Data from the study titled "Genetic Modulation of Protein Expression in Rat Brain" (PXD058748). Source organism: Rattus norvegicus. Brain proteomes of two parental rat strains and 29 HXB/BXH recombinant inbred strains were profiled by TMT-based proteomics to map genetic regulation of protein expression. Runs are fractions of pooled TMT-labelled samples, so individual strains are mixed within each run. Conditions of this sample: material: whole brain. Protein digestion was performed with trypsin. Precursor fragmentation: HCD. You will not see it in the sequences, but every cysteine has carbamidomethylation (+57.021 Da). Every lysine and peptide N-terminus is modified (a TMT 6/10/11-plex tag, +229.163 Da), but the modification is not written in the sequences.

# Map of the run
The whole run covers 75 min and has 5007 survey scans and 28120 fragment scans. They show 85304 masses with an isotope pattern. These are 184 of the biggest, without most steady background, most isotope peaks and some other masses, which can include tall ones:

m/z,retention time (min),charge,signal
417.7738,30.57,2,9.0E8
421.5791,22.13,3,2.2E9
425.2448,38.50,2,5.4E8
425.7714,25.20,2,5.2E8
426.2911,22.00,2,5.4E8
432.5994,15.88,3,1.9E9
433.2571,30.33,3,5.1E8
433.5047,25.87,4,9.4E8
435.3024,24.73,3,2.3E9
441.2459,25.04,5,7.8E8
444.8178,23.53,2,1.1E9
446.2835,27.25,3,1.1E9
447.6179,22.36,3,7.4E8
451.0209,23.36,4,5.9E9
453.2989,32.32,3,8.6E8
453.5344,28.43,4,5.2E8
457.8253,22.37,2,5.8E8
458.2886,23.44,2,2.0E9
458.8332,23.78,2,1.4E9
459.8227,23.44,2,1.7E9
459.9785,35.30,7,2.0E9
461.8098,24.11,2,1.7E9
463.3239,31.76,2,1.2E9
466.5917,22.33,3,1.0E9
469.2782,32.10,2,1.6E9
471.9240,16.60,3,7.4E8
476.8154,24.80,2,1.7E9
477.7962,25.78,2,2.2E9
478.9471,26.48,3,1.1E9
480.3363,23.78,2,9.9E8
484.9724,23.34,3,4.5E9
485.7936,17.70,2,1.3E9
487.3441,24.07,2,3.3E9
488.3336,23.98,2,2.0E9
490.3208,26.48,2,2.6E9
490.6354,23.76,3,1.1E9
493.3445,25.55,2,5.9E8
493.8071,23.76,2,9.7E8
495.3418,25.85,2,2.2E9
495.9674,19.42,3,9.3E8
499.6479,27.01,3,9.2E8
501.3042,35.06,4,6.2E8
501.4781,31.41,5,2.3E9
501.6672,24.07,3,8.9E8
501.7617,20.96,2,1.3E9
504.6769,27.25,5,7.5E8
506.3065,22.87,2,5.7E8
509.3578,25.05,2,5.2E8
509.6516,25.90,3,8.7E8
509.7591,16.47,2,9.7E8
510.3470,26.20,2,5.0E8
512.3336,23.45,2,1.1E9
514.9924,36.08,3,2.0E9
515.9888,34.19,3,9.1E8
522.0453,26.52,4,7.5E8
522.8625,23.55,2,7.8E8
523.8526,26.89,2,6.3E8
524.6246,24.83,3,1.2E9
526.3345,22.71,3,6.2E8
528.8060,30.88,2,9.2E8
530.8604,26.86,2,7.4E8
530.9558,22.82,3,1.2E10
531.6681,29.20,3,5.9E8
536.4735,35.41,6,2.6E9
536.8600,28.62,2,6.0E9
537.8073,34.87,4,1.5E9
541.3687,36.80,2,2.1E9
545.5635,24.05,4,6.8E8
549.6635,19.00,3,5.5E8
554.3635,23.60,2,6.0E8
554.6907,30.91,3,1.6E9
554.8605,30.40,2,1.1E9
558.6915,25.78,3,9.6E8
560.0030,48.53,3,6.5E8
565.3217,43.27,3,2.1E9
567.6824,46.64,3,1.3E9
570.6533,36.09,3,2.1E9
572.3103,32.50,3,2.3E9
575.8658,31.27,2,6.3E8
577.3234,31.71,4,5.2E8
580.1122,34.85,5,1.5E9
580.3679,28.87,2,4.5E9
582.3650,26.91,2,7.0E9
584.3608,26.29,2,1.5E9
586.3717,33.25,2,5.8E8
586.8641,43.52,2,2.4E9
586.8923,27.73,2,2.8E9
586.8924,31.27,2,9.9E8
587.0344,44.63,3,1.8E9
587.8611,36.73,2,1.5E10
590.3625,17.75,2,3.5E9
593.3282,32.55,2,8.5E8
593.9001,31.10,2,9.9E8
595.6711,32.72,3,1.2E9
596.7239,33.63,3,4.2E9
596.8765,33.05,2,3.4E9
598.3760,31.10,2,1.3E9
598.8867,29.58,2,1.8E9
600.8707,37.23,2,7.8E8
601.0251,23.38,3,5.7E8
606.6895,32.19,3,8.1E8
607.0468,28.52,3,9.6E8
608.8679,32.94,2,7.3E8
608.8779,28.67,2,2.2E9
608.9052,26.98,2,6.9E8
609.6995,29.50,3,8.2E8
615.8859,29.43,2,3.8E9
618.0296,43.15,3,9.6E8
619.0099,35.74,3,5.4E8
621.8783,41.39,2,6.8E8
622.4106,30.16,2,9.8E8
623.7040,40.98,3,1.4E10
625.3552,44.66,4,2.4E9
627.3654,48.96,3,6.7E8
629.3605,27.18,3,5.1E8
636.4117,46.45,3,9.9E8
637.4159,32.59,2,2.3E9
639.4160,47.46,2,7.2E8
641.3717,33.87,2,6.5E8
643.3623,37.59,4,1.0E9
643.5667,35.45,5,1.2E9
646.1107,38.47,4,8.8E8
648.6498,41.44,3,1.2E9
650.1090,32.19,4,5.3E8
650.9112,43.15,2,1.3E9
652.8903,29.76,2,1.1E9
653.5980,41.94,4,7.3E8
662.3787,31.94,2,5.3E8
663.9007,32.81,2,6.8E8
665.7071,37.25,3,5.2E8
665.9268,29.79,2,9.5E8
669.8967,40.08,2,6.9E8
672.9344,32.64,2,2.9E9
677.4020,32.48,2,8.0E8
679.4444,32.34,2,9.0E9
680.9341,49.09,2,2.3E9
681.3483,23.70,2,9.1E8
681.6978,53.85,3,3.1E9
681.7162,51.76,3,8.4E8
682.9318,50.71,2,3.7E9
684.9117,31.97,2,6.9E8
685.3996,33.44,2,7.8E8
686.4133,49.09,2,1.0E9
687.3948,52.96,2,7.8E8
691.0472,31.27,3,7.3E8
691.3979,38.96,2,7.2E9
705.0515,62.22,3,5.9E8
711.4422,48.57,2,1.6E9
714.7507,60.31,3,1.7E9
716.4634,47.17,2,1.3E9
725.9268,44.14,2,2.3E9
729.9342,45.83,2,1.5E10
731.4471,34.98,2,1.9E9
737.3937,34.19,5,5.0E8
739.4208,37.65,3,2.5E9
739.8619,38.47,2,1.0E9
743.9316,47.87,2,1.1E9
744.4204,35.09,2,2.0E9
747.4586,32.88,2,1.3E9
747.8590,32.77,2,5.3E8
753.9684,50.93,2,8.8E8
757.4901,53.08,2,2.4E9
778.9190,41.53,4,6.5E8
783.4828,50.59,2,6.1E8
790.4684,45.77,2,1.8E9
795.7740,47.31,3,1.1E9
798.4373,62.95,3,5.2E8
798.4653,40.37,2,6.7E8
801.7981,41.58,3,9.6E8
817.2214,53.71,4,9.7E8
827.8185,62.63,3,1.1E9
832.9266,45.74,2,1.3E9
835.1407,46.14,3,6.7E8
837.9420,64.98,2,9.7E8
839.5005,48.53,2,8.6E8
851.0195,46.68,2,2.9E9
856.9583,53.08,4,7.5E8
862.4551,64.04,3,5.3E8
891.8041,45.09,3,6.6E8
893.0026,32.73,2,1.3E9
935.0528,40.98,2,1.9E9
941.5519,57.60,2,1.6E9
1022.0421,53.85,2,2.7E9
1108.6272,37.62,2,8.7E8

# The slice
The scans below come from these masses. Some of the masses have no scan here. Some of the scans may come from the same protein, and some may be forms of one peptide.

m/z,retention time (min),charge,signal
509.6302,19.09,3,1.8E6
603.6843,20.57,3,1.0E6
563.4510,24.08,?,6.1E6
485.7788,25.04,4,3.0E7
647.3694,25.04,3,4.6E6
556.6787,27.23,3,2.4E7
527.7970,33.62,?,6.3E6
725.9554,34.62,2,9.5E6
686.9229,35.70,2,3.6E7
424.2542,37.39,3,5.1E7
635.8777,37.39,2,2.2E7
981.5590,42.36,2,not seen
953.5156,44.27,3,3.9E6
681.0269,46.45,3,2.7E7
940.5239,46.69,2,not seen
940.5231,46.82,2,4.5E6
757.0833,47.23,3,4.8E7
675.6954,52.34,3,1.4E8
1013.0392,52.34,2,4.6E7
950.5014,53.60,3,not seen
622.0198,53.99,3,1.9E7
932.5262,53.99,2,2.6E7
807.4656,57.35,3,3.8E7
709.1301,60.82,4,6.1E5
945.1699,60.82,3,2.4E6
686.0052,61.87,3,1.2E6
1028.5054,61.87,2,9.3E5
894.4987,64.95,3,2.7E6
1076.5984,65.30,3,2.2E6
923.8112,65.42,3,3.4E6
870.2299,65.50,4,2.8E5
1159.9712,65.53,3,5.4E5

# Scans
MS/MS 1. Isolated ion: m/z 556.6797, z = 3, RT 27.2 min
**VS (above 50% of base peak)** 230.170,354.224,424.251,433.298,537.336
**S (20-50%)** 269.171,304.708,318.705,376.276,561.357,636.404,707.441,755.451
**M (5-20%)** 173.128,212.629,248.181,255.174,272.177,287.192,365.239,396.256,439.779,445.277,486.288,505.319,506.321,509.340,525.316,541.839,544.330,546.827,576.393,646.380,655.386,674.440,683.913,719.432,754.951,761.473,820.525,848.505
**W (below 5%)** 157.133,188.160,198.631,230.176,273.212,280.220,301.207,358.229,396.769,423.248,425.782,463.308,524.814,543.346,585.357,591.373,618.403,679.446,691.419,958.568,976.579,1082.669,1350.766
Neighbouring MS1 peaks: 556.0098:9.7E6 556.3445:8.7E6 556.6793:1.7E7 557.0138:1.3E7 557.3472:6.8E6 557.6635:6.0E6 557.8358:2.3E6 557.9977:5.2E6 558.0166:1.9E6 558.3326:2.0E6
Sequences that fit:
  GHIVAISSIQGK (prob. 99%)
Protein: Dehydrogenase/reductase SDR family member 7B (Dhrs7b, Q5RJY4)
What each peak is: 424.251 -> b2; 354.224 -> b5²⁺; 230.170 -> whole tag; 433.298 -> y2; 537.336 -> b3; 318.705 -> b4²⁺; 561.357 -> y3; 707.441 -> b5; 636.404 -> b4; 376.276 -> y1; 269.171 -> b3²⁺; 544.330 -> y3-NH3; 396.256 -> a2; 509.340 -> a3; 848.505 -> y6; 674.440 -> y4; 445.277 -> b7-H2O²⁺; 761.473 -> y5; 212.629 -> b2²⁺; 287.192 -> b1; 820.525 -> b6; 976.579 -> b8-H2O; 543.346 -> y3-H2O; 691.419 -> y11²⁺; 679.446 -> a5

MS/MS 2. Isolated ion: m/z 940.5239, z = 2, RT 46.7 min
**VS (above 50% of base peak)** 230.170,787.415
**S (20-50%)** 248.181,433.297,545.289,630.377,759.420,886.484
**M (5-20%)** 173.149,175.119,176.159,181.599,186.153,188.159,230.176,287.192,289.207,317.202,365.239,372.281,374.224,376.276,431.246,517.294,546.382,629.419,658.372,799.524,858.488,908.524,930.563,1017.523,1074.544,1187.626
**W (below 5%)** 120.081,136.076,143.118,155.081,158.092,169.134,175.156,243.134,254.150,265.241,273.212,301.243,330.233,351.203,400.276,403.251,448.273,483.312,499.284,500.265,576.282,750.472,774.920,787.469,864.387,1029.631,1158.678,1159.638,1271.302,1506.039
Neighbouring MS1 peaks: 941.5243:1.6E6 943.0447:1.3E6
Sequences that fit:
  SGGNLEVMGLM(ox)LGK (prob. 99%)
Protein: COP9 signalosome complex subunit 5 (Cops5, F7EUU4)
What each peak is: 230.170 -> whole tag; 787.415 -> b6; 545.289 -> b4; 759.420 -> a6; 630.377 -> a5; 433.297 -> y2; 886.484 -> b7; 658.372 -> b5; 546.382 -> y3; 376.276 -> y1; 517.294 -> a4; 1074.544 -> b9; 629.419 -> y4-CH4SO; 1017.523 -> b8; 317.202 -> b1; 858.488 -> a7; 289.207 -> a1; 799.524 -> y6-CH4SO; 908.524 -> p-CH4SO²⁺; 431.246 -> b3; 930.563 -> y7-CH4SO; 1187.626 -> b10; 374.224 -> b2; 1029.631 -> y8-CH4SO; 1158.678 -> y9-CH4SO; 1159.638 -> a10; 403.251 -> a3; 243.134 -> int. LE

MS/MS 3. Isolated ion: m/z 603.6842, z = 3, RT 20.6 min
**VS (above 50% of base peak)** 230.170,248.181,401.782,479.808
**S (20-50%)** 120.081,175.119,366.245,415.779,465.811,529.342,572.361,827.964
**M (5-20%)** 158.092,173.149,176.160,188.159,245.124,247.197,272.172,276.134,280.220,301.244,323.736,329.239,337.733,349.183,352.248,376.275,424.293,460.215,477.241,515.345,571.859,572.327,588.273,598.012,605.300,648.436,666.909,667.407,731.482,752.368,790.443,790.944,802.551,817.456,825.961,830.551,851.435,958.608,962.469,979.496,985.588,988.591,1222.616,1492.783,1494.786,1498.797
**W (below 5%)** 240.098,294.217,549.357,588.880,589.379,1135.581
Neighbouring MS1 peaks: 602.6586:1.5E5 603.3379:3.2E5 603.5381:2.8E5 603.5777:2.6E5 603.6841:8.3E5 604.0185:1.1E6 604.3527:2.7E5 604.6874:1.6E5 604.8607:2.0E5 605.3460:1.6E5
Sequences that fit:
  KSGVQVFQQSSR (prob. 99%)
Protein: 5'-3' exoribonuclease 1 (Xrn1, D4ABN8)
What each peak is: 479.808 -> b5²⁺; 230.170 -> whole tag; 529.342 -> b6²⁺; 366.245 -> b3²⁺; 415.779 -> b4²⁺; 175.119 -> y1; 120.081 -> imm F; 158.092 -> y1-NH3; 752.368 -> y6; 851.435 -> y7; 1222.616 -> y11; 598.012 -> p-NH3³⁺; 979.496 -> y8; 605.300 -> y5; 667.407 -> b8²⁺ isotope; 958.608 -> b5; 830.551 -> b4; 477.241 -> y4; 349.183 -> y3; 276.134 -> int. FQ; 962.469 -> y8-NH3; 337.733 -> b2²⁺; 666.909 -> b8²⁺; 245.124 -> y2-NH3; 802.551 -> a4; 588.273 -> y5-NH3; 731.482 -> b3; 460.215 -> y4-NH3; 1135.581 -> y10; 294.217 -> b1²⁺

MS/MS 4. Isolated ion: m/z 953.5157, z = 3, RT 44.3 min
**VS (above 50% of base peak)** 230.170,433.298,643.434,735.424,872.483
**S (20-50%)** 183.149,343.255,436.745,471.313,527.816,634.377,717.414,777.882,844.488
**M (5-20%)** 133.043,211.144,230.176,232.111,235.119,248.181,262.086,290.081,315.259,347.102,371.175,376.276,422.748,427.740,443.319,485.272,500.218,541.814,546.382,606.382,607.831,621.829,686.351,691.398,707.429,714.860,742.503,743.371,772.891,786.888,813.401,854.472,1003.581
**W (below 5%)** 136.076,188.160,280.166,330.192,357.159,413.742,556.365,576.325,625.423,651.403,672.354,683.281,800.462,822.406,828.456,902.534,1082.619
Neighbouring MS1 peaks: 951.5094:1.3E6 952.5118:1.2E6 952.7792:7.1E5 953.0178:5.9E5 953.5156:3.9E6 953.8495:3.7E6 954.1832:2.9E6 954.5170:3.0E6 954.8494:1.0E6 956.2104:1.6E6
Sequences that fit:
  LQYTHPLCEGGSAVLTCVPLGK (prob. 99%)
Protein: F-box only protein 7 (Fbxo7, Q68FS3)
What each peak is: 643.434 -> y4; 735.424 -> b4; 230.170 -> whole tag; 872.483 -> b5; 433.298 -> y2; 471.313 -> b2; 436.745 -> b5²⁺; 634.377 -> b3; 717.414 -> b4-H2O; 844.488 -> a5; 183.149 -> int. PL-CO; 343.255 -> b1; 777.882 -> b12-H2O²⁺; 606.382 -> a3; 546.382 -> y3; 376.276 -> y1; 707.429 -> a4; 371.175 -> int. PLC; 541.814 -> b7²⁺; 315.259 -> a1; 427.740 -> b5-H2O²⁺; 621.829 -> b8²⁺; 854.472 -> b5-H2O; 211.144 -> int. PL; 786.888 -> b12²⁺; 742.503 -> y5; 290.081 -> int. CE; 743.371 -> b11²⁺; 686.351 -> b9²⁺; 813.401 -> b13-H2O²⁺; 262.086 -> int. TC; 714.860 -> b10²⁺; 485.272 -> b6²⁺; 133.043 -> imm C(cam); 347.102 -> int. CEG; 235.119 -> int. HP; 500.218 -> int. PLCE; 443.319 -> a2; 1003.581 -> y7; 357.159 -> int. CVP; 1082.619 -> b7; 625.423 -> y4-H2O; 822.406 -> b13²⁺; 136.076 -> imm Y; 902.534 -> y6

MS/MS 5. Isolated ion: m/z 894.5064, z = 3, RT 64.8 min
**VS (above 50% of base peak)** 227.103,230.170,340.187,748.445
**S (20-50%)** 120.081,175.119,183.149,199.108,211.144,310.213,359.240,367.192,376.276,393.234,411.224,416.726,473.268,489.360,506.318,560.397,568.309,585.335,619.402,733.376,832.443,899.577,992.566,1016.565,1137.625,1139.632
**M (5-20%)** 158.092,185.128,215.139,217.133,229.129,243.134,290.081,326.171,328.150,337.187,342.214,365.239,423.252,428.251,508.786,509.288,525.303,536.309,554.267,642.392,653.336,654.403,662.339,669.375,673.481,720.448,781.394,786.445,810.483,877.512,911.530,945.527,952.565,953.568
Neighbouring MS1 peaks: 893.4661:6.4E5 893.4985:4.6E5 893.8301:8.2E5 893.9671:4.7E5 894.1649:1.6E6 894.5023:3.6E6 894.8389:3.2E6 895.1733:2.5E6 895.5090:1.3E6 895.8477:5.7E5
Sequences that fit:
  YILEPFFIQCEIPELAIK (prob. 99%)
Protein: Solute carrier family 7 member 11 (Slc7a11, A0ABK0LY33)
What each peak is: 748.445 -> b4; 230.170 -> whole tag; 340.187 -> int. LEP; 376.276 -> y1; 899.577 -> y6; 992.566 -> b6; 506.318 -> b2; 411.224 -> int. PELA; 120.081 -> imm F; 489.360 -> y2; 619.402 -> b3; 1139.632 -> b7; 393.234 -> b1; 560.397 -> y3; 673.481 -> y4; 720.448 -> a4; 365.239 -> a1

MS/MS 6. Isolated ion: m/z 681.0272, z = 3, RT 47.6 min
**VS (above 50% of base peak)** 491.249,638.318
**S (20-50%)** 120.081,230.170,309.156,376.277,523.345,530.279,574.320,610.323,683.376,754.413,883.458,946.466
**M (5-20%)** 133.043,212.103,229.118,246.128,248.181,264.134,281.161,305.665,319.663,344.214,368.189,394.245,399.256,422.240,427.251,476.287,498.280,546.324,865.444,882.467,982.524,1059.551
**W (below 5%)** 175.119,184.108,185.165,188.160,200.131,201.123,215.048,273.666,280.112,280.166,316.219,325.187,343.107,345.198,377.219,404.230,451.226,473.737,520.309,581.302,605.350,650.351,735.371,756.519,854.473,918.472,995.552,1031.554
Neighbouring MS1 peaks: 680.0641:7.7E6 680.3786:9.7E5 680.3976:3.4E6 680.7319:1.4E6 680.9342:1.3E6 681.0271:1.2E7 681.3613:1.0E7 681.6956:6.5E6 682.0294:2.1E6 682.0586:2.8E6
Sequences that fit:
  NM(ox)FPPNLVEACFK (prob. 99%)
Protein: Excitatory amino acid transporter 1 (Slc1a3, P24942) (or a close relative)
What each peak is: 638.318 -> b3; 491.249 -> b2; 376.277 -> y1; 523.345 -> y2; 946.466 -> b6; 230.170 -> whole tag; 309.156 -> int. PPN; 683.376 -> y3; 574.320 -> b3-CH4SO; 883.458 -> y5; 754.413 -> y4; 120.081 -> imm F; 610.323 -> a3; 344.214 -> b1; 882.467 -> b6-CH4SO; 427.251 -> b2-CH4SO; 422.240 -> int. PPNL; 212.103 -> int. PN; 1059.551 -> b7; 865.444 -> y5-H2O; 982.524 -> y6; 133.043 -> imm C(cam); 229.118 -> int. VE; 325.187 -> int. PNL; 995.552 -> b7-CH4SO; 735.371 -> b4; 1031.554 -> a7; 316.219 -> a1; 201.123 -> int. VE-CO; 918.472 -> a6; 184.108 -> int. PN-CO; 650.351 -> int. PPNLVE

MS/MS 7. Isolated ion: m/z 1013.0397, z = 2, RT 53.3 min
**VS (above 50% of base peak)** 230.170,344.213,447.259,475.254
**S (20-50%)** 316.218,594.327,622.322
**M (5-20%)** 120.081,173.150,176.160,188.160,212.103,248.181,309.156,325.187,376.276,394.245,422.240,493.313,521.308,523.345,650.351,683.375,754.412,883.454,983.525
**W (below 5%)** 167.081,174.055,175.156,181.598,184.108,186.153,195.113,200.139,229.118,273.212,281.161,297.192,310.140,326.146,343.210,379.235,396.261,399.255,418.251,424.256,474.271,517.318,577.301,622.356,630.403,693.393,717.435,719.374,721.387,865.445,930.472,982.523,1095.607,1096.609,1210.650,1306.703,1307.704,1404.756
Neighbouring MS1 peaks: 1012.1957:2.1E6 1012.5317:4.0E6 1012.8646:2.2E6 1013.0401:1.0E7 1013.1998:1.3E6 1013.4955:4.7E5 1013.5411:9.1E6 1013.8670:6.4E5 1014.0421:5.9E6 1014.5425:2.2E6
Against scan 6, the neutral mass is about 15.99 Da lighter. Shared peaks include scan 6's b1, y1, y2, y3, y4, y5 and y6. Moved by the same mass: that scan's b2 to 475.254, b3 to 622.322, b4 to 719.374, b6 to 930.472.
Sequences that fit:
  NMFPPNLVEACFK (prob. 99%)
Protein: Excitatory amino acid transporter 1 (Slc1a3, P24942) (or a close relative)
What each peak is: 344.213 -> b1; 230.170 -> whole tag; 475.254 -> b2; 447.259 -> a2; 622.322 -> b3; 594.327 -> a3; 316.218 -> a1; 212.103 -> int. PN; 309.156 -> int. PPN; 376.276 -> y1; 422.240 -> int. PPNL; 754.412 -> y4; 523.345 -> y2; 325.187 -> int. PNL; 683.375 -> y3; 521.308 -> int. PPNLV; 883.454 -> y5; 120.081 -> imm F; 650.351 -> int. PPNLVE; 982.523 -> y6; 930.472 -> b6; 424.256 -> int. PNLV; 1307.704 -> y9 isotope; 184.108 -> int. PN-CO; 1306.703 -> y9; 719.374 -> b4; 229.118 -> int. VE; 865.445 -> y5-H2O; 1096.609 -> y7 isotope; 1095.607 -> y7; 195.113 -> int. PP

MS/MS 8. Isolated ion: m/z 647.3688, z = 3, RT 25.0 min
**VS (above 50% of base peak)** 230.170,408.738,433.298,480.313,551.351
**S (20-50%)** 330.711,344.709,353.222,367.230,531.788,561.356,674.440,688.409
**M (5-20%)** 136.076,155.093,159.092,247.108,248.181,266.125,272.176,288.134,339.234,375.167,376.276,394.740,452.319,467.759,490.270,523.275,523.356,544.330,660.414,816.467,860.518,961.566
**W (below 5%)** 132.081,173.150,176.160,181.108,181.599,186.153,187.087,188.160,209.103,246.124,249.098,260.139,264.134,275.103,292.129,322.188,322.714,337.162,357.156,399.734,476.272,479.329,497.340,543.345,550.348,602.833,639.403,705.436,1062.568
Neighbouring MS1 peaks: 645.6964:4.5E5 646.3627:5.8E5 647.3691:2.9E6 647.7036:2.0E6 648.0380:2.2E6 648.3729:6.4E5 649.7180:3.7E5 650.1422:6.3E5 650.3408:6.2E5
Sequences that fit:
  HLAHQYTWIQGK (prob. 99%)
Protein: ADP-ribosyl cyclase/cyclic ADP-ribose hydrolase 1 (Cd38, Q64244)
What each peak is: 551.351 -> b3; 408.738 -> b5²⁺; 480.313 -> b2; 230.170 -> whole tag; 433.298 -> y2; 561.356 -> y3; 367.230 -> b1; 688.409 -> b4; 344.709 -> b4²⁺; 531.788 -> b7-H2O²⁺; 674.440 -> y4; 660.414 -> a4; 376.276 -> y1; 159.092 -> imm W; 544.330 -> y3-NH3; 266.125 -> int. HQ; 339.234 -> a1; 490.270 -> b6²⁺; 860.518 -> y5; 136.076 -> imm Y; 452.319 -> a2; 523.356 -> a3; 961.566 -> y6; 816.467 -> b5; 288.134 -> int. TW; 260.139 -> int. TW-CO; 543.345 -> y3-H2O; 337.162 -> int. AHQ; 264.134 -> int. QY-CO; 209.103 -> int. AH; 292.129 -> int. QY; 1062.568 -> b7-H2O; 181.108 -> int. AH-CO; 322.188 -> int. LAH; 399.734 -> b5-H2O²⁺

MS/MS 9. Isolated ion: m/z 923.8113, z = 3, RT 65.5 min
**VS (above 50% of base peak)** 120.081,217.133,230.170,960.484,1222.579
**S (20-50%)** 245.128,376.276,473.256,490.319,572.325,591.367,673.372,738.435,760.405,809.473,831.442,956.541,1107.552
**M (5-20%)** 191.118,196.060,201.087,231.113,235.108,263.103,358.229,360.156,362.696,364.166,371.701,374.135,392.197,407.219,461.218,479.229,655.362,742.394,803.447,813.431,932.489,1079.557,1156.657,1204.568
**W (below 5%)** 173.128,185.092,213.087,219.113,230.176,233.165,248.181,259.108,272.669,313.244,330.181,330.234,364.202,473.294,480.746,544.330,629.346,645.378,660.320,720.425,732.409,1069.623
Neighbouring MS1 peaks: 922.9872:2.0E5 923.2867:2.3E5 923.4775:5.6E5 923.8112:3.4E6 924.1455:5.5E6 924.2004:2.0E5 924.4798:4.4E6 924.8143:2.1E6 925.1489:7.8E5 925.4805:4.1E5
Sequences that fit:
  QDVTSAEFDPFFSLFAFTNK (prob. 99%)
Protein: Elongator complex protein 2 (Elp2, Q496Z0)
What each peak is: 1222.579 -> b9; 960.484 -> b7; 230.170 -> whole tag; 120.081 -> imm F; 217.133 -> int. PF-CO; 473.256 -> b2; 591.367 -> y3; 738.435 -> y4; 490.319 -> y2; 831.442 -> b6; 572.325 -> b3; 376.276 -> y1; 673.372 -> b4; 809.473 -> y5; 760.405 -> b5; 245.128 -> int. PF; 956.541 -> y6; 1107.552 -> b8; 742.394 -> b5-H2O; 358.229 -> b1; 1204.568 -> b9-H2O; 813.431 -> b6-H2O; 392.197 -> int. PFF; 932.489 -> a7; 803.447 -> a6; 1156.657 -> y8; 479.229 -> int. PFFS; 360.156 -> int. FDP; 191.118 -> int. FA-CO; 235.108 -> int. FS; 263.103 -> int. FD; 655.362 -> b4-H2O; 1079.557 -> a8; 201.087 -> int. AE; 185.092 -> int. DP-CO; 213.087 -> int. DP; 544.330 -> a3; 1069.623 -> y7; 720.425 -> y4-H2O; 732.409 -> a5; 473.294 -> y2-NH3; 330.234 -> a1; 645.378 -> a4; 219.113 -> int. FA

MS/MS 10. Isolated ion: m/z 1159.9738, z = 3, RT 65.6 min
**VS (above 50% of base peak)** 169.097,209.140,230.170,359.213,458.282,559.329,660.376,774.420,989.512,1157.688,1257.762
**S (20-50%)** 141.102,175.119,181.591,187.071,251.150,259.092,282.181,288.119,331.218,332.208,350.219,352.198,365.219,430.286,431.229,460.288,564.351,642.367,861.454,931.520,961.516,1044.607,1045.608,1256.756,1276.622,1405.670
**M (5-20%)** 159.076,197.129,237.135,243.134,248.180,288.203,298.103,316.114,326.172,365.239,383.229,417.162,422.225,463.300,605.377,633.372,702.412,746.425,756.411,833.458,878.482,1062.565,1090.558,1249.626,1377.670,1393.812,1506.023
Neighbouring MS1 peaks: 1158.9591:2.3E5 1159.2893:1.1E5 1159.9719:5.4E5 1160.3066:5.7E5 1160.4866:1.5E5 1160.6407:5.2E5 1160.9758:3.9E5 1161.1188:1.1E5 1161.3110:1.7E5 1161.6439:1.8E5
Sequences that fit:
  EVTTNSQTGEEIAPALTLHVLITQLETALR (prob. 99%)
Protein: RING-type E3 ubiquitin transferase (Dzip3, D4A1V8)
What each peak is: 774.420 -> b5; 359.213 -> b1; 458.282 -> b2; 559.329 -> b3; 230.170 -> whole tag; 1157.688 -> y10; 989.512 -> b7; 660.376 -> b4; 209.140 -> int. HV-CO; 169.097 -> int. AP; 1257.762 -> y11 isotope; 861.454 -> b6; 931.520 -> y8; 141.102 -> int. AP-CO; 175.119 -> y1; 460.288 -> y4; 1256.756 -> y11; 282.181 -> int. IAP; 352.198 -> int. TLH; 350.219 -> int. LHV; 259.092 -> int. EE; 331.218 -> a1; 1405.670 -> b11; 1045.608 -> y9 isotope; 1044.607 -> y9; 430.286 -> a2; 187.071 -> int. GE; 288.119 -> int. TGE; 642.367 -> b4-H2O; 251.150 -> int. LH; 961.516 -> a7; 1276.622 -> b10; 756.411 -> b5-H2O; 633.372 -> int. PALTLH; 316.114 -> int. GEE; 1393.812 -> y12; 1062.565 -> a8; 417.162 -> int. TGEE; 1090.558 -> b8; 159.076 -> int. TG; 702.412 -> y6; 833.458 -> a6; 298.103 -> int. GEE-H2O; 243.134 -> int. EI; 1377.670 -> a11; 746.425 -> a5; 383.229 -> int. PALT; 288.203 -> y2; 463.300 -> int. LHVL; 237.135 -> int. HV

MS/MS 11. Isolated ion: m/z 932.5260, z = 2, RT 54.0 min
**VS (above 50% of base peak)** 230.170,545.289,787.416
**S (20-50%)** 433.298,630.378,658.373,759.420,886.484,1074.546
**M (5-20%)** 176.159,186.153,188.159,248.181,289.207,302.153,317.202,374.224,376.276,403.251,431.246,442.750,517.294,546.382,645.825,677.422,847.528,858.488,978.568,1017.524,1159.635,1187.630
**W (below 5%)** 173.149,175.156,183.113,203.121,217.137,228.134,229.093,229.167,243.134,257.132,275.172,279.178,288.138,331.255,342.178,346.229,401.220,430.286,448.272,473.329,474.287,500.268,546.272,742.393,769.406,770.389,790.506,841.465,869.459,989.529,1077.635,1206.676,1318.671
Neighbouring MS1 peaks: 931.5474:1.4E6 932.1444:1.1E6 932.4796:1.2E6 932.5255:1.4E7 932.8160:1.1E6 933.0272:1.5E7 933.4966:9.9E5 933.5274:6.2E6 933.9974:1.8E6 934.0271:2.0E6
Compared with scan 2, this peptide measures about 16.00 Da lighter. The peaks in common include scan 2's b6, b7, b8, b9, b10, y1, y2 and y3.
Sequences that fit:
  SGGNLEVMGLMLGK (prob. 99%)
Protein: COP9 signalosome complex subunit 5 (Cops5, F7EUU4)
What each peak is: 230.170 -> whole tag; 787.416 -> b6; 545.289 -> b4; 433.298 -> y2; 1074.546 -> b9; 630.378 -> a5; 886.484 -> b7; 658.373 -> b5; 759.420 -> a6; 517.294 -> a4; 546.382 -> y3; 376.276 -> y1; 1017.524 -> b8; 431.246 -> b3; 317.202 -> b1; 677.422 -> y4; 1187.630 -> b10; 847.528 -> y6; 374.224 -> b2; 978.568 -> y7; 289.207 -> a1; 302.153 -> int. MGL; 858.488 -> a7; 1159.635 -> a10; 403.251 -> a3; 770.389 -> b6-NH3; 1318.671 -> b11; 346.229 -> a2; 288.138 -> int. VMG; 1077.635 -> y8; 790.506 -> y5; 989.529 -> a8; 769.406 -> b6-H2O; 228.134 -> int. NL; 342.178 -> int. GGNL; 243.134 -> int. LE; 229.093 -> int. GGN; 1206.676 -> y9; 401.220 -> int. VMGL; 869.459 -> b7-NH3

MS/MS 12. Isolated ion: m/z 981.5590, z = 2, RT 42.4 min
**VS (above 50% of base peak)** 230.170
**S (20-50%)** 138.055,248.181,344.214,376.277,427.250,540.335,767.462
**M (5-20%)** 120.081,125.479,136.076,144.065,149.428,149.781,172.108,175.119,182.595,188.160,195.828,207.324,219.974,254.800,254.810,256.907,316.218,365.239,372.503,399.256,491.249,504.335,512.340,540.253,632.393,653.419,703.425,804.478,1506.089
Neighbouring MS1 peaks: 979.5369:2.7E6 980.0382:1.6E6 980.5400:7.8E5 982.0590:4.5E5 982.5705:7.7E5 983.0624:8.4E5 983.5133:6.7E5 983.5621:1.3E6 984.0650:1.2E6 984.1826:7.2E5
Sequences that fit:
  NM(ox)LINIVDTAQQK (prob. 99%)
Protein: SH3 and multiple ankyrin repeat domains protein 2 (Shank2, Q9QX74)
What each peak is: 230.170 -> whole tag; 540.335 -> b3-CH4SO; 427.250 -> b2-CH4SO; 344.214 -> b1; 376.277 -> y1; 767.462 -> b5-CH4SO; 653.419 -> b4-CH4SO; 504.335 -> y2; 804.478 -> y5; 316.218 -> a1; 491.249 -> b2; 632.393 -> y3; 703.425 -> y4

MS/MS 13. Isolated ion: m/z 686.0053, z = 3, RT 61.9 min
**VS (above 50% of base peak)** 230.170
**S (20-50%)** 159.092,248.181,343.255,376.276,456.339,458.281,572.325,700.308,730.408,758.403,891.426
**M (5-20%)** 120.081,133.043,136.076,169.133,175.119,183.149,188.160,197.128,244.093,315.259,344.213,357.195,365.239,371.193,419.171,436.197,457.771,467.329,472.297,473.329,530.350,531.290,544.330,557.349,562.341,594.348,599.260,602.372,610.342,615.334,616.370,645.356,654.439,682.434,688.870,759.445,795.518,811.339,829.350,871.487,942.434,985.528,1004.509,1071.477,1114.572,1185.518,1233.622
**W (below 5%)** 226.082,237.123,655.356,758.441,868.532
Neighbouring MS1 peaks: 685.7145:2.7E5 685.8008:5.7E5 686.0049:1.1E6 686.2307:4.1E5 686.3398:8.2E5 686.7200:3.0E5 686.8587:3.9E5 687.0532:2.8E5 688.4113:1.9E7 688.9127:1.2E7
Sequences that fit:
  LDNWLNELETYCTR (prob. 99%)
Protein: Ras-related protein Rab-18 (Rab18, Q5EB77)
What each peak is: 230.170 -> whole tag; 572.325 -> b3; 758.403 -> b4; 343.255 -> b1; 159.092 -> imm W; 730.408 -> a4; 700.308 -> y5; 458.281 -> b2; 829.350 -> y6; 136.076 -> imm Y; 175.119 -> y1; 599.260 -> y4; 942.434 -> y7; 315.259 -> a1; 1185.518 -> y9; 871.487 -> b5; 133.043 -> imm C(cam); 1114.572 -> b7; 544.330 -> a3; 985.528 -> b6; 419.171 -> y3-NH3; 811.339 -> y6-H2O; 436.197 -> y3; 1071.477 -> y8

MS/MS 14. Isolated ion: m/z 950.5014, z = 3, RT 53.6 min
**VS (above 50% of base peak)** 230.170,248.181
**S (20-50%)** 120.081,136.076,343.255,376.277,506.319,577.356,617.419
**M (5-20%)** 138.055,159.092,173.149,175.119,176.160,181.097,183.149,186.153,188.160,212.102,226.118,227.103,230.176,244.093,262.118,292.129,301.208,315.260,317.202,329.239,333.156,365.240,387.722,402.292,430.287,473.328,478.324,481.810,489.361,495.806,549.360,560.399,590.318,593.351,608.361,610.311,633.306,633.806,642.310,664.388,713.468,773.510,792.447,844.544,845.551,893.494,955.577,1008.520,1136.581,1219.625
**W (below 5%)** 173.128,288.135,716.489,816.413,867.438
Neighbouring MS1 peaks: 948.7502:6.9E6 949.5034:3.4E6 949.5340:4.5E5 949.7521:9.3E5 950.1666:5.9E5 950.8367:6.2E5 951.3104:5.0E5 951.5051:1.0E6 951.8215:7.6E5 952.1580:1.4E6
Sequences that fit:
  IYASQTDQM(ox)VFNAYQAGVGALK (prob. 99%)
Protein: Charged multivesicular body protein 7 (Chmp7, D4A7H9)
What each peak is: 230.170 -> whole tag; 376.277 -> y1; 617.419 -> y4; 120.081 -> imm F; 577.356 -> b3; 136.076 -> imm Y; 343.255 -> b1; 506.319 -> b2; 792.447 -> b5; 664.388 -> b4; 773.510 -> y6; 1008.520 -> b7; 1136.581 -> b8; 489.361 -> y2; 315.260 -> a1; 262.118 -> int. FN; 292.129 -> int. YQ; 560.399 -> y3; 844.544 -> y7; 549.360 -> a3; 893.494 -> b6; 244.093 -> int. DQ; 1219.625 -> b9-CH4SO; 333.156 -> int. FNA; 478.324 -> a2; 955.577 -> y8-NH3; 716.489 -> y5

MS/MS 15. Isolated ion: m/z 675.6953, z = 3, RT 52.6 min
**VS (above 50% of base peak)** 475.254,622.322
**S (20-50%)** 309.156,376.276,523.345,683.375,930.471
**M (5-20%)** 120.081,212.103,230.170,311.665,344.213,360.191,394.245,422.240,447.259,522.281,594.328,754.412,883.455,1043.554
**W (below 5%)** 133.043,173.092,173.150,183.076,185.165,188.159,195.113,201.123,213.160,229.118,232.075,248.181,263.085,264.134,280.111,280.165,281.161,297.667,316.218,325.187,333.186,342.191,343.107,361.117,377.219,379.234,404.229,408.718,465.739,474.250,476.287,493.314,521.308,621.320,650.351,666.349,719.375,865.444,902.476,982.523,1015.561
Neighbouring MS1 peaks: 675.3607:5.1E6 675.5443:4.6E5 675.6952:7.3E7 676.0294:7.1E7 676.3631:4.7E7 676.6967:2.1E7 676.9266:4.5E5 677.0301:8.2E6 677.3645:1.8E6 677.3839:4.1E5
The same neutral mass as scan 7, in a different charge state. Shared peaks include that scan's b4, b6, y1, y2, y3, y4, y5 and y6.
Sequences that fit:
  NMFPPNLVEACFK (prob. 99%)
Protein: Excitatory amino acid transporter 1 (Slc1a3, P24942) (or a close relative)
What each peak is: 622.322 -> b3; 475.254 -> b2; 930.471 -> b6; 376.276 -> y1; 309.156 -> int. PPN; 523.345 -> y2; 683.375 -> y3; 883.455 -> y5; 754.412 -> y4; 344.213 -> b1; 230.170 -> whole tag; 594.328 -> a3; 120.081 -> imm F; 447.259 -> a2; 422.240 -> int. PPNL; 1043.554 -> b7; 212.103 -> int. PN; 902.476 -> a6; 719.375 -> b4; 982.523 -> y6; 865.444 -> y5-H2O; 133.043 -> imm C(cam); 229.118 -> int. VE; 325.187 -> int. PNL; 521.308 -> int. PPNLV; 201.123 -> int. VE-CO; 185.165 -> int. LV-CO; 1015.561 -> a7; 650.351 -> int. PPNLVE; 343.107 -> int. EAC-H2O; 316.218 -> a1; 232.075 -> int. AC; 666.349 -> y3-NH3; 213.160 -> int. LV; 342.191 -> y3²⁺; 361.117 -> int. EAC; 195.113 -> int. PP

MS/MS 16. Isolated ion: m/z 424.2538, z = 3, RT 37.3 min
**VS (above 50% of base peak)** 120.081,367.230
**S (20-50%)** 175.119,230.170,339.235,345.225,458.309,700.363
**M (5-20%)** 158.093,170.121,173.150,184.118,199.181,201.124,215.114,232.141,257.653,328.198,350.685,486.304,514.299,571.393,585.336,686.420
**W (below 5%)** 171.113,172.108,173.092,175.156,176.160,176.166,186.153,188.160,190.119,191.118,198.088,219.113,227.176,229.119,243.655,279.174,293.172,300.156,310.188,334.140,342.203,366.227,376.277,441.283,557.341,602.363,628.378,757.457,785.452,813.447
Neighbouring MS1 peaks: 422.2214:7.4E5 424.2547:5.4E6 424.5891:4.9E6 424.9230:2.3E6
Sequences that fit:
  HFADIILGR (prob. 99%)
Protein: ADP-ribosyl cyclase/cyclic ADP-ribose hydrolase 1 (Cd38, Q64244)
What each peak is: 367.230 -> b1; 120.081 -> imm F; 230.170 -> whole tag; 700.363 -> b4; 345.225 -> y3; 458.309 -> y4; 339.235 -> a1; 175.119 -> y1; 350.685 -> b4²⁺; 514.299 -> b2; 215.114 -> y2-NH3; 158.093 -> y1-NH3; 232.141 -> y2; 328.198 -> y3-NH3; 199.181 -> int. II-CO; 201.124 -> int. DI-CO; 571.393 -> y5; 257.653 -> b2²⁺; 686.420 -> y6; 585.336 -> b3; 184.118 -> b1²⁺; 486.304 -> a2; 293.172 -> b3²⁺; 227.176 -> int. II; 229.119 -> int. DI; 191.118 -> int. FA-CO; 342.203 -> int. DII; 757.457 -> y7; 441.283 -> y4-NH3; 334.140 -> int. FAD; 300.156 -> int. ADI; 171.113 -> int. LG; 219.113 -> int. FA; 813.447 -> b5; 785.452 -> a5; 557.341 -> a3

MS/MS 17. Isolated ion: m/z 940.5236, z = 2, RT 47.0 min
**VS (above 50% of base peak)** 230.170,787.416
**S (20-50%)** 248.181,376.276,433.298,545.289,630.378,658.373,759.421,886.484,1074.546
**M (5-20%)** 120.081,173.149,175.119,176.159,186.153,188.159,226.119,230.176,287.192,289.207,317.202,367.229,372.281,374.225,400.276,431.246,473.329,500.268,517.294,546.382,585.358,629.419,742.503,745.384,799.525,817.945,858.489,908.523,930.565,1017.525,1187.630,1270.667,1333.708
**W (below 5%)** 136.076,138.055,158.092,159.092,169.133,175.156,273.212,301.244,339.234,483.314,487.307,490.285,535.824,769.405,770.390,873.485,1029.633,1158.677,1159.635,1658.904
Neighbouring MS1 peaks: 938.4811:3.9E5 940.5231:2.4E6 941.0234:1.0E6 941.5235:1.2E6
The same precursor as scan 2 and at about the same time. Shared peaks include that scan's b6, b7, b8, b9, b10, y1, y2 and y3.
Sequences that fit:
  SGGNLEVMGLM(ox)LGK (prob. 99%)
Protein: COP9 signalosome complex subunit 5 (Cops5, F7EUU4)
What each peak is: 230.170 -> whole tag; 787.416 -> b6; 545.289 -> b4; 886.484 -> b7; 433.298 -> y2; 630.378 -> a5; 1074.546 -> b9; 658.373 -> b5; 376.276 -> y1; 759.421 -> a6; 908.523 -> p-CH4SO²⁺; 517.294 -> a4; 629.419 -> y4-CH4SO; 799.525 -> y6-CH4SO; 317.202 -> b1; 546.382 -> y3; 930.565 -> y7-CH4SO; 1017.525 -> b8; 858.489 -> a7; 431.246 -> b3; 289.207 -> a1; 1187.630 -> b10; 374.225 -> b2; 742.503 -> y5-CH4SO; 1270.667 -> b11-CH4SO; 769.405 -> b6-H2O; 1029.633 -> y8-CH4SO; 1158.677 -> y9-CH4SO; 1159.635 -> a10; 770.390 -> b6-NH3

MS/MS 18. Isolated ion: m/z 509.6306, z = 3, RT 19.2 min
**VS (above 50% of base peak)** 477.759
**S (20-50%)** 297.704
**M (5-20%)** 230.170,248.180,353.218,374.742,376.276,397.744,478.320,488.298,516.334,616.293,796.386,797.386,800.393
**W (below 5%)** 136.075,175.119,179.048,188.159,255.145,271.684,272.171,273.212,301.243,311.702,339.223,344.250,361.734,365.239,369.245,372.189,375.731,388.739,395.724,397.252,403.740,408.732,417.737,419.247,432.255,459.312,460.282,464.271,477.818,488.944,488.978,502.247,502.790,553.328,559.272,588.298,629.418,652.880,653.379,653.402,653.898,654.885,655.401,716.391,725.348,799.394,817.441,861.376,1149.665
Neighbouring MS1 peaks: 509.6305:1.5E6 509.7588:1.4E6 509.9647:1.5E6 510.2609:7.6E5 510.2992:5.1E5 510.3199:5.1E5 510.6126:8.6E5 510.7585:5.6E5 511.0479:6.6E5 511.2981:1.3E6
Sequences that fit:
  RPSYTLGM(ox)K (prob. 90%)
Protein: Signal-induced proliferation-associated 1-like protein 1 (Sipa1l1, O35412)
What each peak is: 230.170 -> whole tag; 488.298 -> p-CH4SO³⁺; 516.334 -> y3-CH4SO; 376.276 -> y1; 136.075 -> imm Y; 553.328 -> b3-NH3; 629.418 -> y4-CH4SO; 459.312 -> y2-CH4SO; 417.737 -> b5²⁺; 817.441 -> b5-NH3; 716.391 -> b4-NH3; 408.732 -> b5-H2O²⁺; 502.790 -> b7²⁺

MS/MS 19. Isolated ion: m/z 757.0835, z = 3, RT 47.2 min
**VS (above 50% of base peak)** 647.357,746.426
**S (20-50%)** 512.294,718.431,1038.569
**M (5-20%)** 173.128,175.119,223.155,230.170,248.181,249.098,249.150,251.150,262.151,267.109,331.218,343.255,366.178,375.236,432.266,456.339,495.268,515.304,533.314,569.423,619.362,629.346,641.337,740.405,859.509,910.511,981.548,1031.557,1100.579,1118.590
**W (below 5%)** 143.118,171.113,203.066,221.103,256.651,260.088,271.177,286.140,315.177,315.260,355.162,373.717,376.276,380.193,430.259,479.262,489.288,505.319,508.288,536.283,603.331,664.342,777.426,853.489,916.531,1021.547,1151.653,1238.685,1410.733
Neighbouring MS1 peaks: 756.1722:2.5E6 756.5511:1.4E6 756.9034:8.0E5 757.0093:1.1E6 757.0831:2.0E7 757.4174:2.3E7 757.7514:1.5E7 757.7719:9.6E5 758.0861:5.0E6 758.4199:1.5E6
Sequences that fit:
  TTTNVLGDSLGAGIVEHLSR (prob. 99%)
Protein: Excitatory amino acid transporter 1 (Slc1a3, P24942)
What each peak is: 647.357 -> b4; 746.426 -> b5; 1038.569 -> y10; 718.431 -> a5; 512.294 -> y4; 910.511 -> y8; 533.314 -> b3; 230.170 -> whole tag; 740.405 -> y6; 859.509 -> b6; 1031.557 -> b8; 619.362 -> a4; 641.337 -> y5; 432.266 -> b2; 251.150 -> int. HL; 175.119 -> y1; 366.178 -> int. VEH; 267.109 -> int. EH; 981.548 -> y9; 515.304 -> b3-H2O; 629.346 -> b4-H2O; 1118.590 -> b9; 262.151 -> y2; 1100.579 -> b9-H2O; 375.236 -> y3; 331.218 -> b1; 495.268 -> y4-NH3; 223.155 -> int. HL-CO; 249.098 -> int. EH-H2O; 380.193 -> int. EHL; 286.140 -> int. LGD; 916.531 -> b7; 1238.685 -> y12; 260.088 -> int. GDS; 1151.653 -> y11; 143.118 -> int. LG-CO; 1410.733 -> y14; 853.489 -> y7; 505.319 -> a3; 1021.547 -> y10-NH3; 171.113 -> int. LG; 203.066 -> int. DS; 256.651 -> y4²⁺; 479.262 -> int. IVEH

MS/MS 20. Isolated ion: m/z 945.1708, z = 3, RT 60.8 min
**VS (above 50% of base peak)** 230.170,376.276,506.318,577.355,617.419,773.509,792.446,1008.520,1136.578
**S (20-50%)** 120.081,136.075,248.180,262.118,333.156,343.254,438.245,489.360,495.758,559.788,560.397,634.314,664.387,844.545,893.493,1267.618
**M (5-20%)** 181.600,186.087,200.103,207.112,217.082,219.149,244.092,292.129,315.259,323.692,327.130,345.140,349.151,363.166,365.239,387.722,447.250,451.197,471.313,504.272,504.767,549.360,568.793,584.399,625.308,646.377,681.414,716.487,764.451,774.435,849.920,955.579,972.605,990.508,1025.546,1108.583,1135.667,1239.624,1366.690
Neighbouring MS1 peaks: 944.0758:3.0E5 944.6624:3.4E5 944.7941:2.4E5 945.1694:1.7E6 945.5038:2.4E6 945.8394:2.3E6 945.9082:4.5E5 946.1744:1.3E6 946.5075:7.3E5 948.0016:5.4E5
Against scan 14, this peptide measures about 15.99 Da lighter. The peaks in common include that scan's b8, y1, y2, y3, y4, y5, y6 and y7.
Sequences that fit:
  IYASQTDQMVFNAYQAGVGALK (prob. 99%)
Protein: Charged multivesicular body protein 7 (Chmp7, D4A7H9)
What each peak is: 230.170 -> whole tag; 617.419 -> y4; 376.276 -> y1; 1008.520 -> b7; 1136.578 -> b8; 792.446 -> b5; 577.355 -> b3; 773.509 -> y6; 506.318 -> b2; 489.360 -> y2; 343.254 -> b1; 664.387 -> b4; 136.075 -> imm Y; 1267.618 -> b9; 844.545 -> y7; 120.081 -> imm F; 333.156 -> int. FNA; 893.493 -> b6; 262.118 -> int. FN; 560.397 -> y3; 345.140 -> int. QTD; 315.259 -> a1; 716.487 -> y5; 646.377 -> b4-H2O; 292.129 -> int. YQ; 1108.583 -> a8; 764.451 -> a5; 972.605 -> y8; 774.435 -> b5-H2O; 244.092 -> int. DQ; 1366.690 -> b10; 186.087 -> int. NA; 1135.667 -> y9; 217.082 -> int. TD; 349.151 -> int. NAY; 955.579 -> y8-NH3; 1239.624 -> a9; 363.166 -> int. AYQ; 327.130 -> int. QTD-H2O; 200.103 -> int. QA; 990.508 -> b7-H2O; 549.360 -> a3

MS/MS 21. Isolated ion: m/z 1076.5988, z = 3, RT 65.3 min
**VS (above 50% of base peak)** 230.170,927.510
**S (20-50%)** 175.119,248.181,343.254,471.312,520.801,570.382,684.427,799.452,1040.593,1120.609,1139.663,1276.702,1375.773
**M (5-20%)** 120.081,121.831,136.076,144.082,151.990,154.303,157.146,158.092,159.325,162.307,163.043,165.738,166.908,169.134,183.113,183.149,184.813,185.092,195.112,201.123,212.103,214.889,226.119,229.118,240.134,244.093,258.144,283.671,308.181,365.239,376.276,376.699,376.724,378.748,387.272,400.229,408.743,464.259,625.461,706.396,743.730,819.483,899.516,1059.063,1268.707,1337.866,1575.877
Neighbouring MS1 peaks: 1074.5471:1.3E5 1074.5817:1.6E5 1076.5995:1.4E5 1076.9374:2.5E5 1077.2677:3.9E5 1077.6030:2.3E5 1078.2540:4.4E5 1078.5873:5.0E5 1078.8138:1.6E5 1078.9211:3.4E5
Sequences that fit:
  IQVNDQIVEVDGISLVGVTQNFAATVLR (prob. 99%)
Protein: Neurabin-1 (Ppp1r9a, O35867)
What each peak is: 927.510 -> b6; 230.170 -> whole tag; 799.452 -> b5; 1040.593 -> b7; 570.382 -> b3; 1276.702 -> y12; 175.119 -> y1; 471.312 -> b2; 343.254 -> b1; 684.427 -> b4; 1139.663 -> b8; 1120.609 -> y10; 1375.773 -> y13; 201.123 -> int. IS; 120.081 -> imm F; 899.516 -> a6; 229.118 -> int. VE; 1268.707 -> b9; 183.113 -> int. IS-H2O; 240.134 -> int. GIS-H2O; 244.093 -> int. DQ; 1575.877 -> y15; 258.144 -> int. GIS; 387.272 -> y3; 158.092 -> y1-NH3

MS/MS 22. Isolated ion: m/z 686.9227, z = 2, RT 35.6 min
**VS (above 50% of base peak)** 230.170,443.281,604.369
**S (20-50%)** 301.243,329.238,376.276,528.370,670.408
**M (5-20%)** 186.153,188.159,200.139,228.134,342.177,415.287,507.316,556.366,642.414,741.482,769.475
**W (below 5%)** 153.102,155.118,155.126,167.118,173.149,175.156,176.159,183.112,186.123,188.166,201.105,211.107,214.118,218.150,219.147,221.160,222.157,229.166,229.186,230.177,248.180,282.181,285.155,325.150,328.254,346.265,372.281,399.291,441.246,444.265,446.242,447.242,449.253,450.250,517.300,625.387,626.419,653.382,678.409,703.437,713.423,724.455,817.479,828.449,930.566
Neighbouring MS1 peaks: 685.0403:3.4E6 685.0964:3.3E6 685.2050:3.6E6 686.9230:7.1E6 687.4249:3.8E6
Sequences that fit:
  VNINVPMK (prob. 99%)
Protein: Cullin-1 (Cul1, A0A8I5Y0H0)
What each peak is: 230.170 -> whole tag; 604.369 -> y3; 443.281 -> b2; 670.408 -> b4; 329.238 -> b1; 301.243 -> a1; 376.276 -> y1; 528.370 -> a3; 556.366 -> b3; 642.414 -> a4; 769.475 -> b5; 200.139 -> int. NI-CO; 228.134 -> int. NI; 415.287 -> a2; 507.316 -> y2; 741.482 -> a5; 342.177 -> int. NIN; 703.437 -> y4; 214.118 -> int. NV; 817.479 -> y5; 186.123 -> int. NV-CO; 653.382 -> b4-NH3; 930.566 -> y6; 441.246 -> int. NINV; 678.409 -> p-NH3²⁺

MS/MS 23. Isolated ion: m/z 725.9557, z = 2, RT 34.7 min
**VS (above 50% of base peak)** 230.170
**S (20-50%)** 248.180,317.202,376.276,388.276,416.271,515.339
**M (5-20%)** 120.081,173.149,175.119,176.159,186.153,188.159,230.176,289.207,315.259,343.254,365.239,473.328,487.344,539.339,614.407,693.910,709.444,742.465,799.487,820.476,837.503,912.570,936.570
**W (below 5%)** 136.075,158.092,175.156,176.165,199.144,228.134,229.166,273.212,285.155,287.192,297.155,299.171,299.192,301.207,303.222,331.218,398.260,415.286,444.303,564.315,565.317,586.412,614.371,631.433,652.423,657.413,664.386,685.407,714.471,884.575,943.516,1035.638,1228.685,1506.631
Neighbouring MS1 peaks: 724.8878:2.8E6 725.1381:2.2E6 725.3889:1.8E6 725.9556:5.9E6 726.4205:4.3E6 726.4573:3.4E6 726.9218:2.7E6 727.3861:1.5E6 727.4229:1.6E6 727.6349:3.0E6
Sequences that fit:
  SVVVQGLYK (prob. 99%)
Protein: Kelch repeat and BTB (POZ) domain containing 2 (Predicted), isoform CRA_a (Kbtbd2, A6K117)
What each peak is: 230.170 -> whole tag; 515.339 -> b3; 416.271 -> b2; 317.202 -> b1; 376.276 -> y1; 388.276 -> a2; 539.339 -> y2; 614.407 -> b4; 709.444 -> y4; 289.207 -> a1; 487.344 -> a3; 799.487 -> b6; 742.465 -> b5; 936.570 -> y6; 837.503 -> y5; 820.476 -> y5-NH3; 912.570 -> b7; 136.075 -> imm Y; 398.260 -> b2-H2O; 1035.638 -> y7; 884.575 -> a7; 228.134 -> int. VQ; 714.471 -> a5; 299.171 -> int. QGL; 199.144 -> int. VV; 652.423 -> y3; 285.155 -> int. VQG; 586.412 -> a4

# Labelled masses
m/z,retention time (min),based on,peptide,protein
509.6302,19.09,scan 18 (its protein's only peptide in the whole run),RPSYTLGM(ox)K,Sipa1l1 (rests on one peptide)
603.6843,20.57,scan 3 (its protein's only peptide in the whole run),KSGVQVFQQSSR,Xrn1 (rests on one peptide)
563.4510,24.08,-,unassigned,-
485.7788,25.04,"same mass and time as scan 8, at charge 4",HLAHQYTWIQGK,Cd38
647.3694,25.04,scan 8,HLAHQYTWIQGK,Cd38
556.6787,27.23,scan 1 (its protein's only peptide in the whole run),GHIVAISSIQGK,Dhrs7b (rests on one peptide)
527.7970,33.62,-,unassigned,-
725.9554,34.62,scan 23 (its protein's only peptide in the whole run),SVVVQGLYK,Kbtbd2 (rests on one peptide)
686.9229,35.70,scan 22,VNINVPMK,Cul1
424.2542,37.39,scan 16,HFADIILGR,Cd38
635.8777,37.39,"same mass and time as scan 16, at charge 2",HFADIILGR,Cd38
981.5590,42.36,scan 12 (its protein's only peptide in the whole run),NM(ox)LINIVDTAQQK,Shank2 (rests on one peptide)
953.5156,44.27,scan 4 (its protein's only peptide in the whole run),LQYTHPLCEGGSAVLTCVPLGK,Fbxo7 (rests on one peptide)
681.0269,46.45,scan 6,NM(ox)FPPNLVEACFK,Slc1a3 (or a close relative)
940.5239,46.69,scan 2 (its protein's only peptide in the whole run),SGGNLEVMGLM(ox)LGK,Cops5 (rests on one peptide)
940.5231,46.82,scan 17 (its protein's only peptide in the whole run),SGGNLEVMGLM(ox)LGK,Cops5 (rests on one peptide)
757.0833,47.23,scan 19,TTTNVLGDSLGAGIVEHLSR,Slc1a3
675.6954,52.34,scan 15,NMFPPNLVEACFK,Slc1a3 (or a close relative)
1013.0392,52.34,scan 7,NMFPPNLVEACFK,Slc1a3 (or a close relative)
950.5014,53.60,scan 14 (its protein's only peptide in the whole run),IYASQTDQM(ox)VFNAYQAGVGALK,Chmp7 (rests on one peptide)
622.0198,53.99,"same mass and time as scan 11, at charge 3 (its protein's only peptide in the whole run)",SGGNLEVMGLMLGK,Cops5 (rests on one peptide)
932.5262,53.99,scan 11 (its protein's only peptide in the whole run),SGGNLEVMGLMLGK,Cops5 (rests on one peptide)
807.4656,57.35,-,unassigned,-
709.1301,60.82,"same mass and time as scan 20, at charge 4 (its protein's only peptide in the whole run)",IYASQTDQMVFNAYQAGVGALK,Chmp7 (rests on one peptide)
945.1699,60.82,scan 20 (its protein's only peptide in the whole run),IYASQTDQMVFNAYQAGVGALK,Chmp7 (rests on one peptide)
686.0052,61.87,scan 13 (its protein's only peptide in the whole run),LDNWLNELETYCTR,Rab18 (rests on one peptide)
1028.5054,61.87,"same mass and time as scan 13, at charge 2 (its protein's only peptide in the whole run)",LDNWLNELETYCTR,Rab18 (rests on one peptide)
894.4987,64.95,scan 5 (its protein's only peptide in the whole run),YILEPFFIQCEIPELAIK,Slc7a11 (rests on one peptide)
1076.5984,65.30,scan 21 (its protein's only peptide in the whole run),IQVNDQIVEVDGISLVGVTQNFAATVLR,Ppp1r9a (rests on one peptide)
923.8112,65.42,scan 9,QDVTSAEFDPFFSLFAFTNK,Elp2
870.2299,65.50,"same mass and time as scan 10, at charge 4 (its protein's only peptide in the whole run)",EVTTNSQTGEEIAPALTLHVLITQLETALR,Dzip3 (rests on one peptide)
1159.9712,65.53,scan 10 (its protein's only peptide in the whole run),EVTTNSQTGEEIAPALTLHVLITQLETALR,Dzip3 (rests on one peptide)

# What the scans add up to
- Scans 6, 7, 15 and 19: 2 peptides of Excitatory amino acid transporter 1 (Slc1a3, P24942). These scans cover residues 176-188 and 480-499 of its 543 residues. 1 of the peptides could also come from a close relative.
- Scans 8 and 16: 2 peptides of ADP-ribosyl cyclase/cyclic ADP-ribose hydrolase 1 (Cd38, Q64244). These scans cover residues 60-68 and 133-144 of its 303 residues.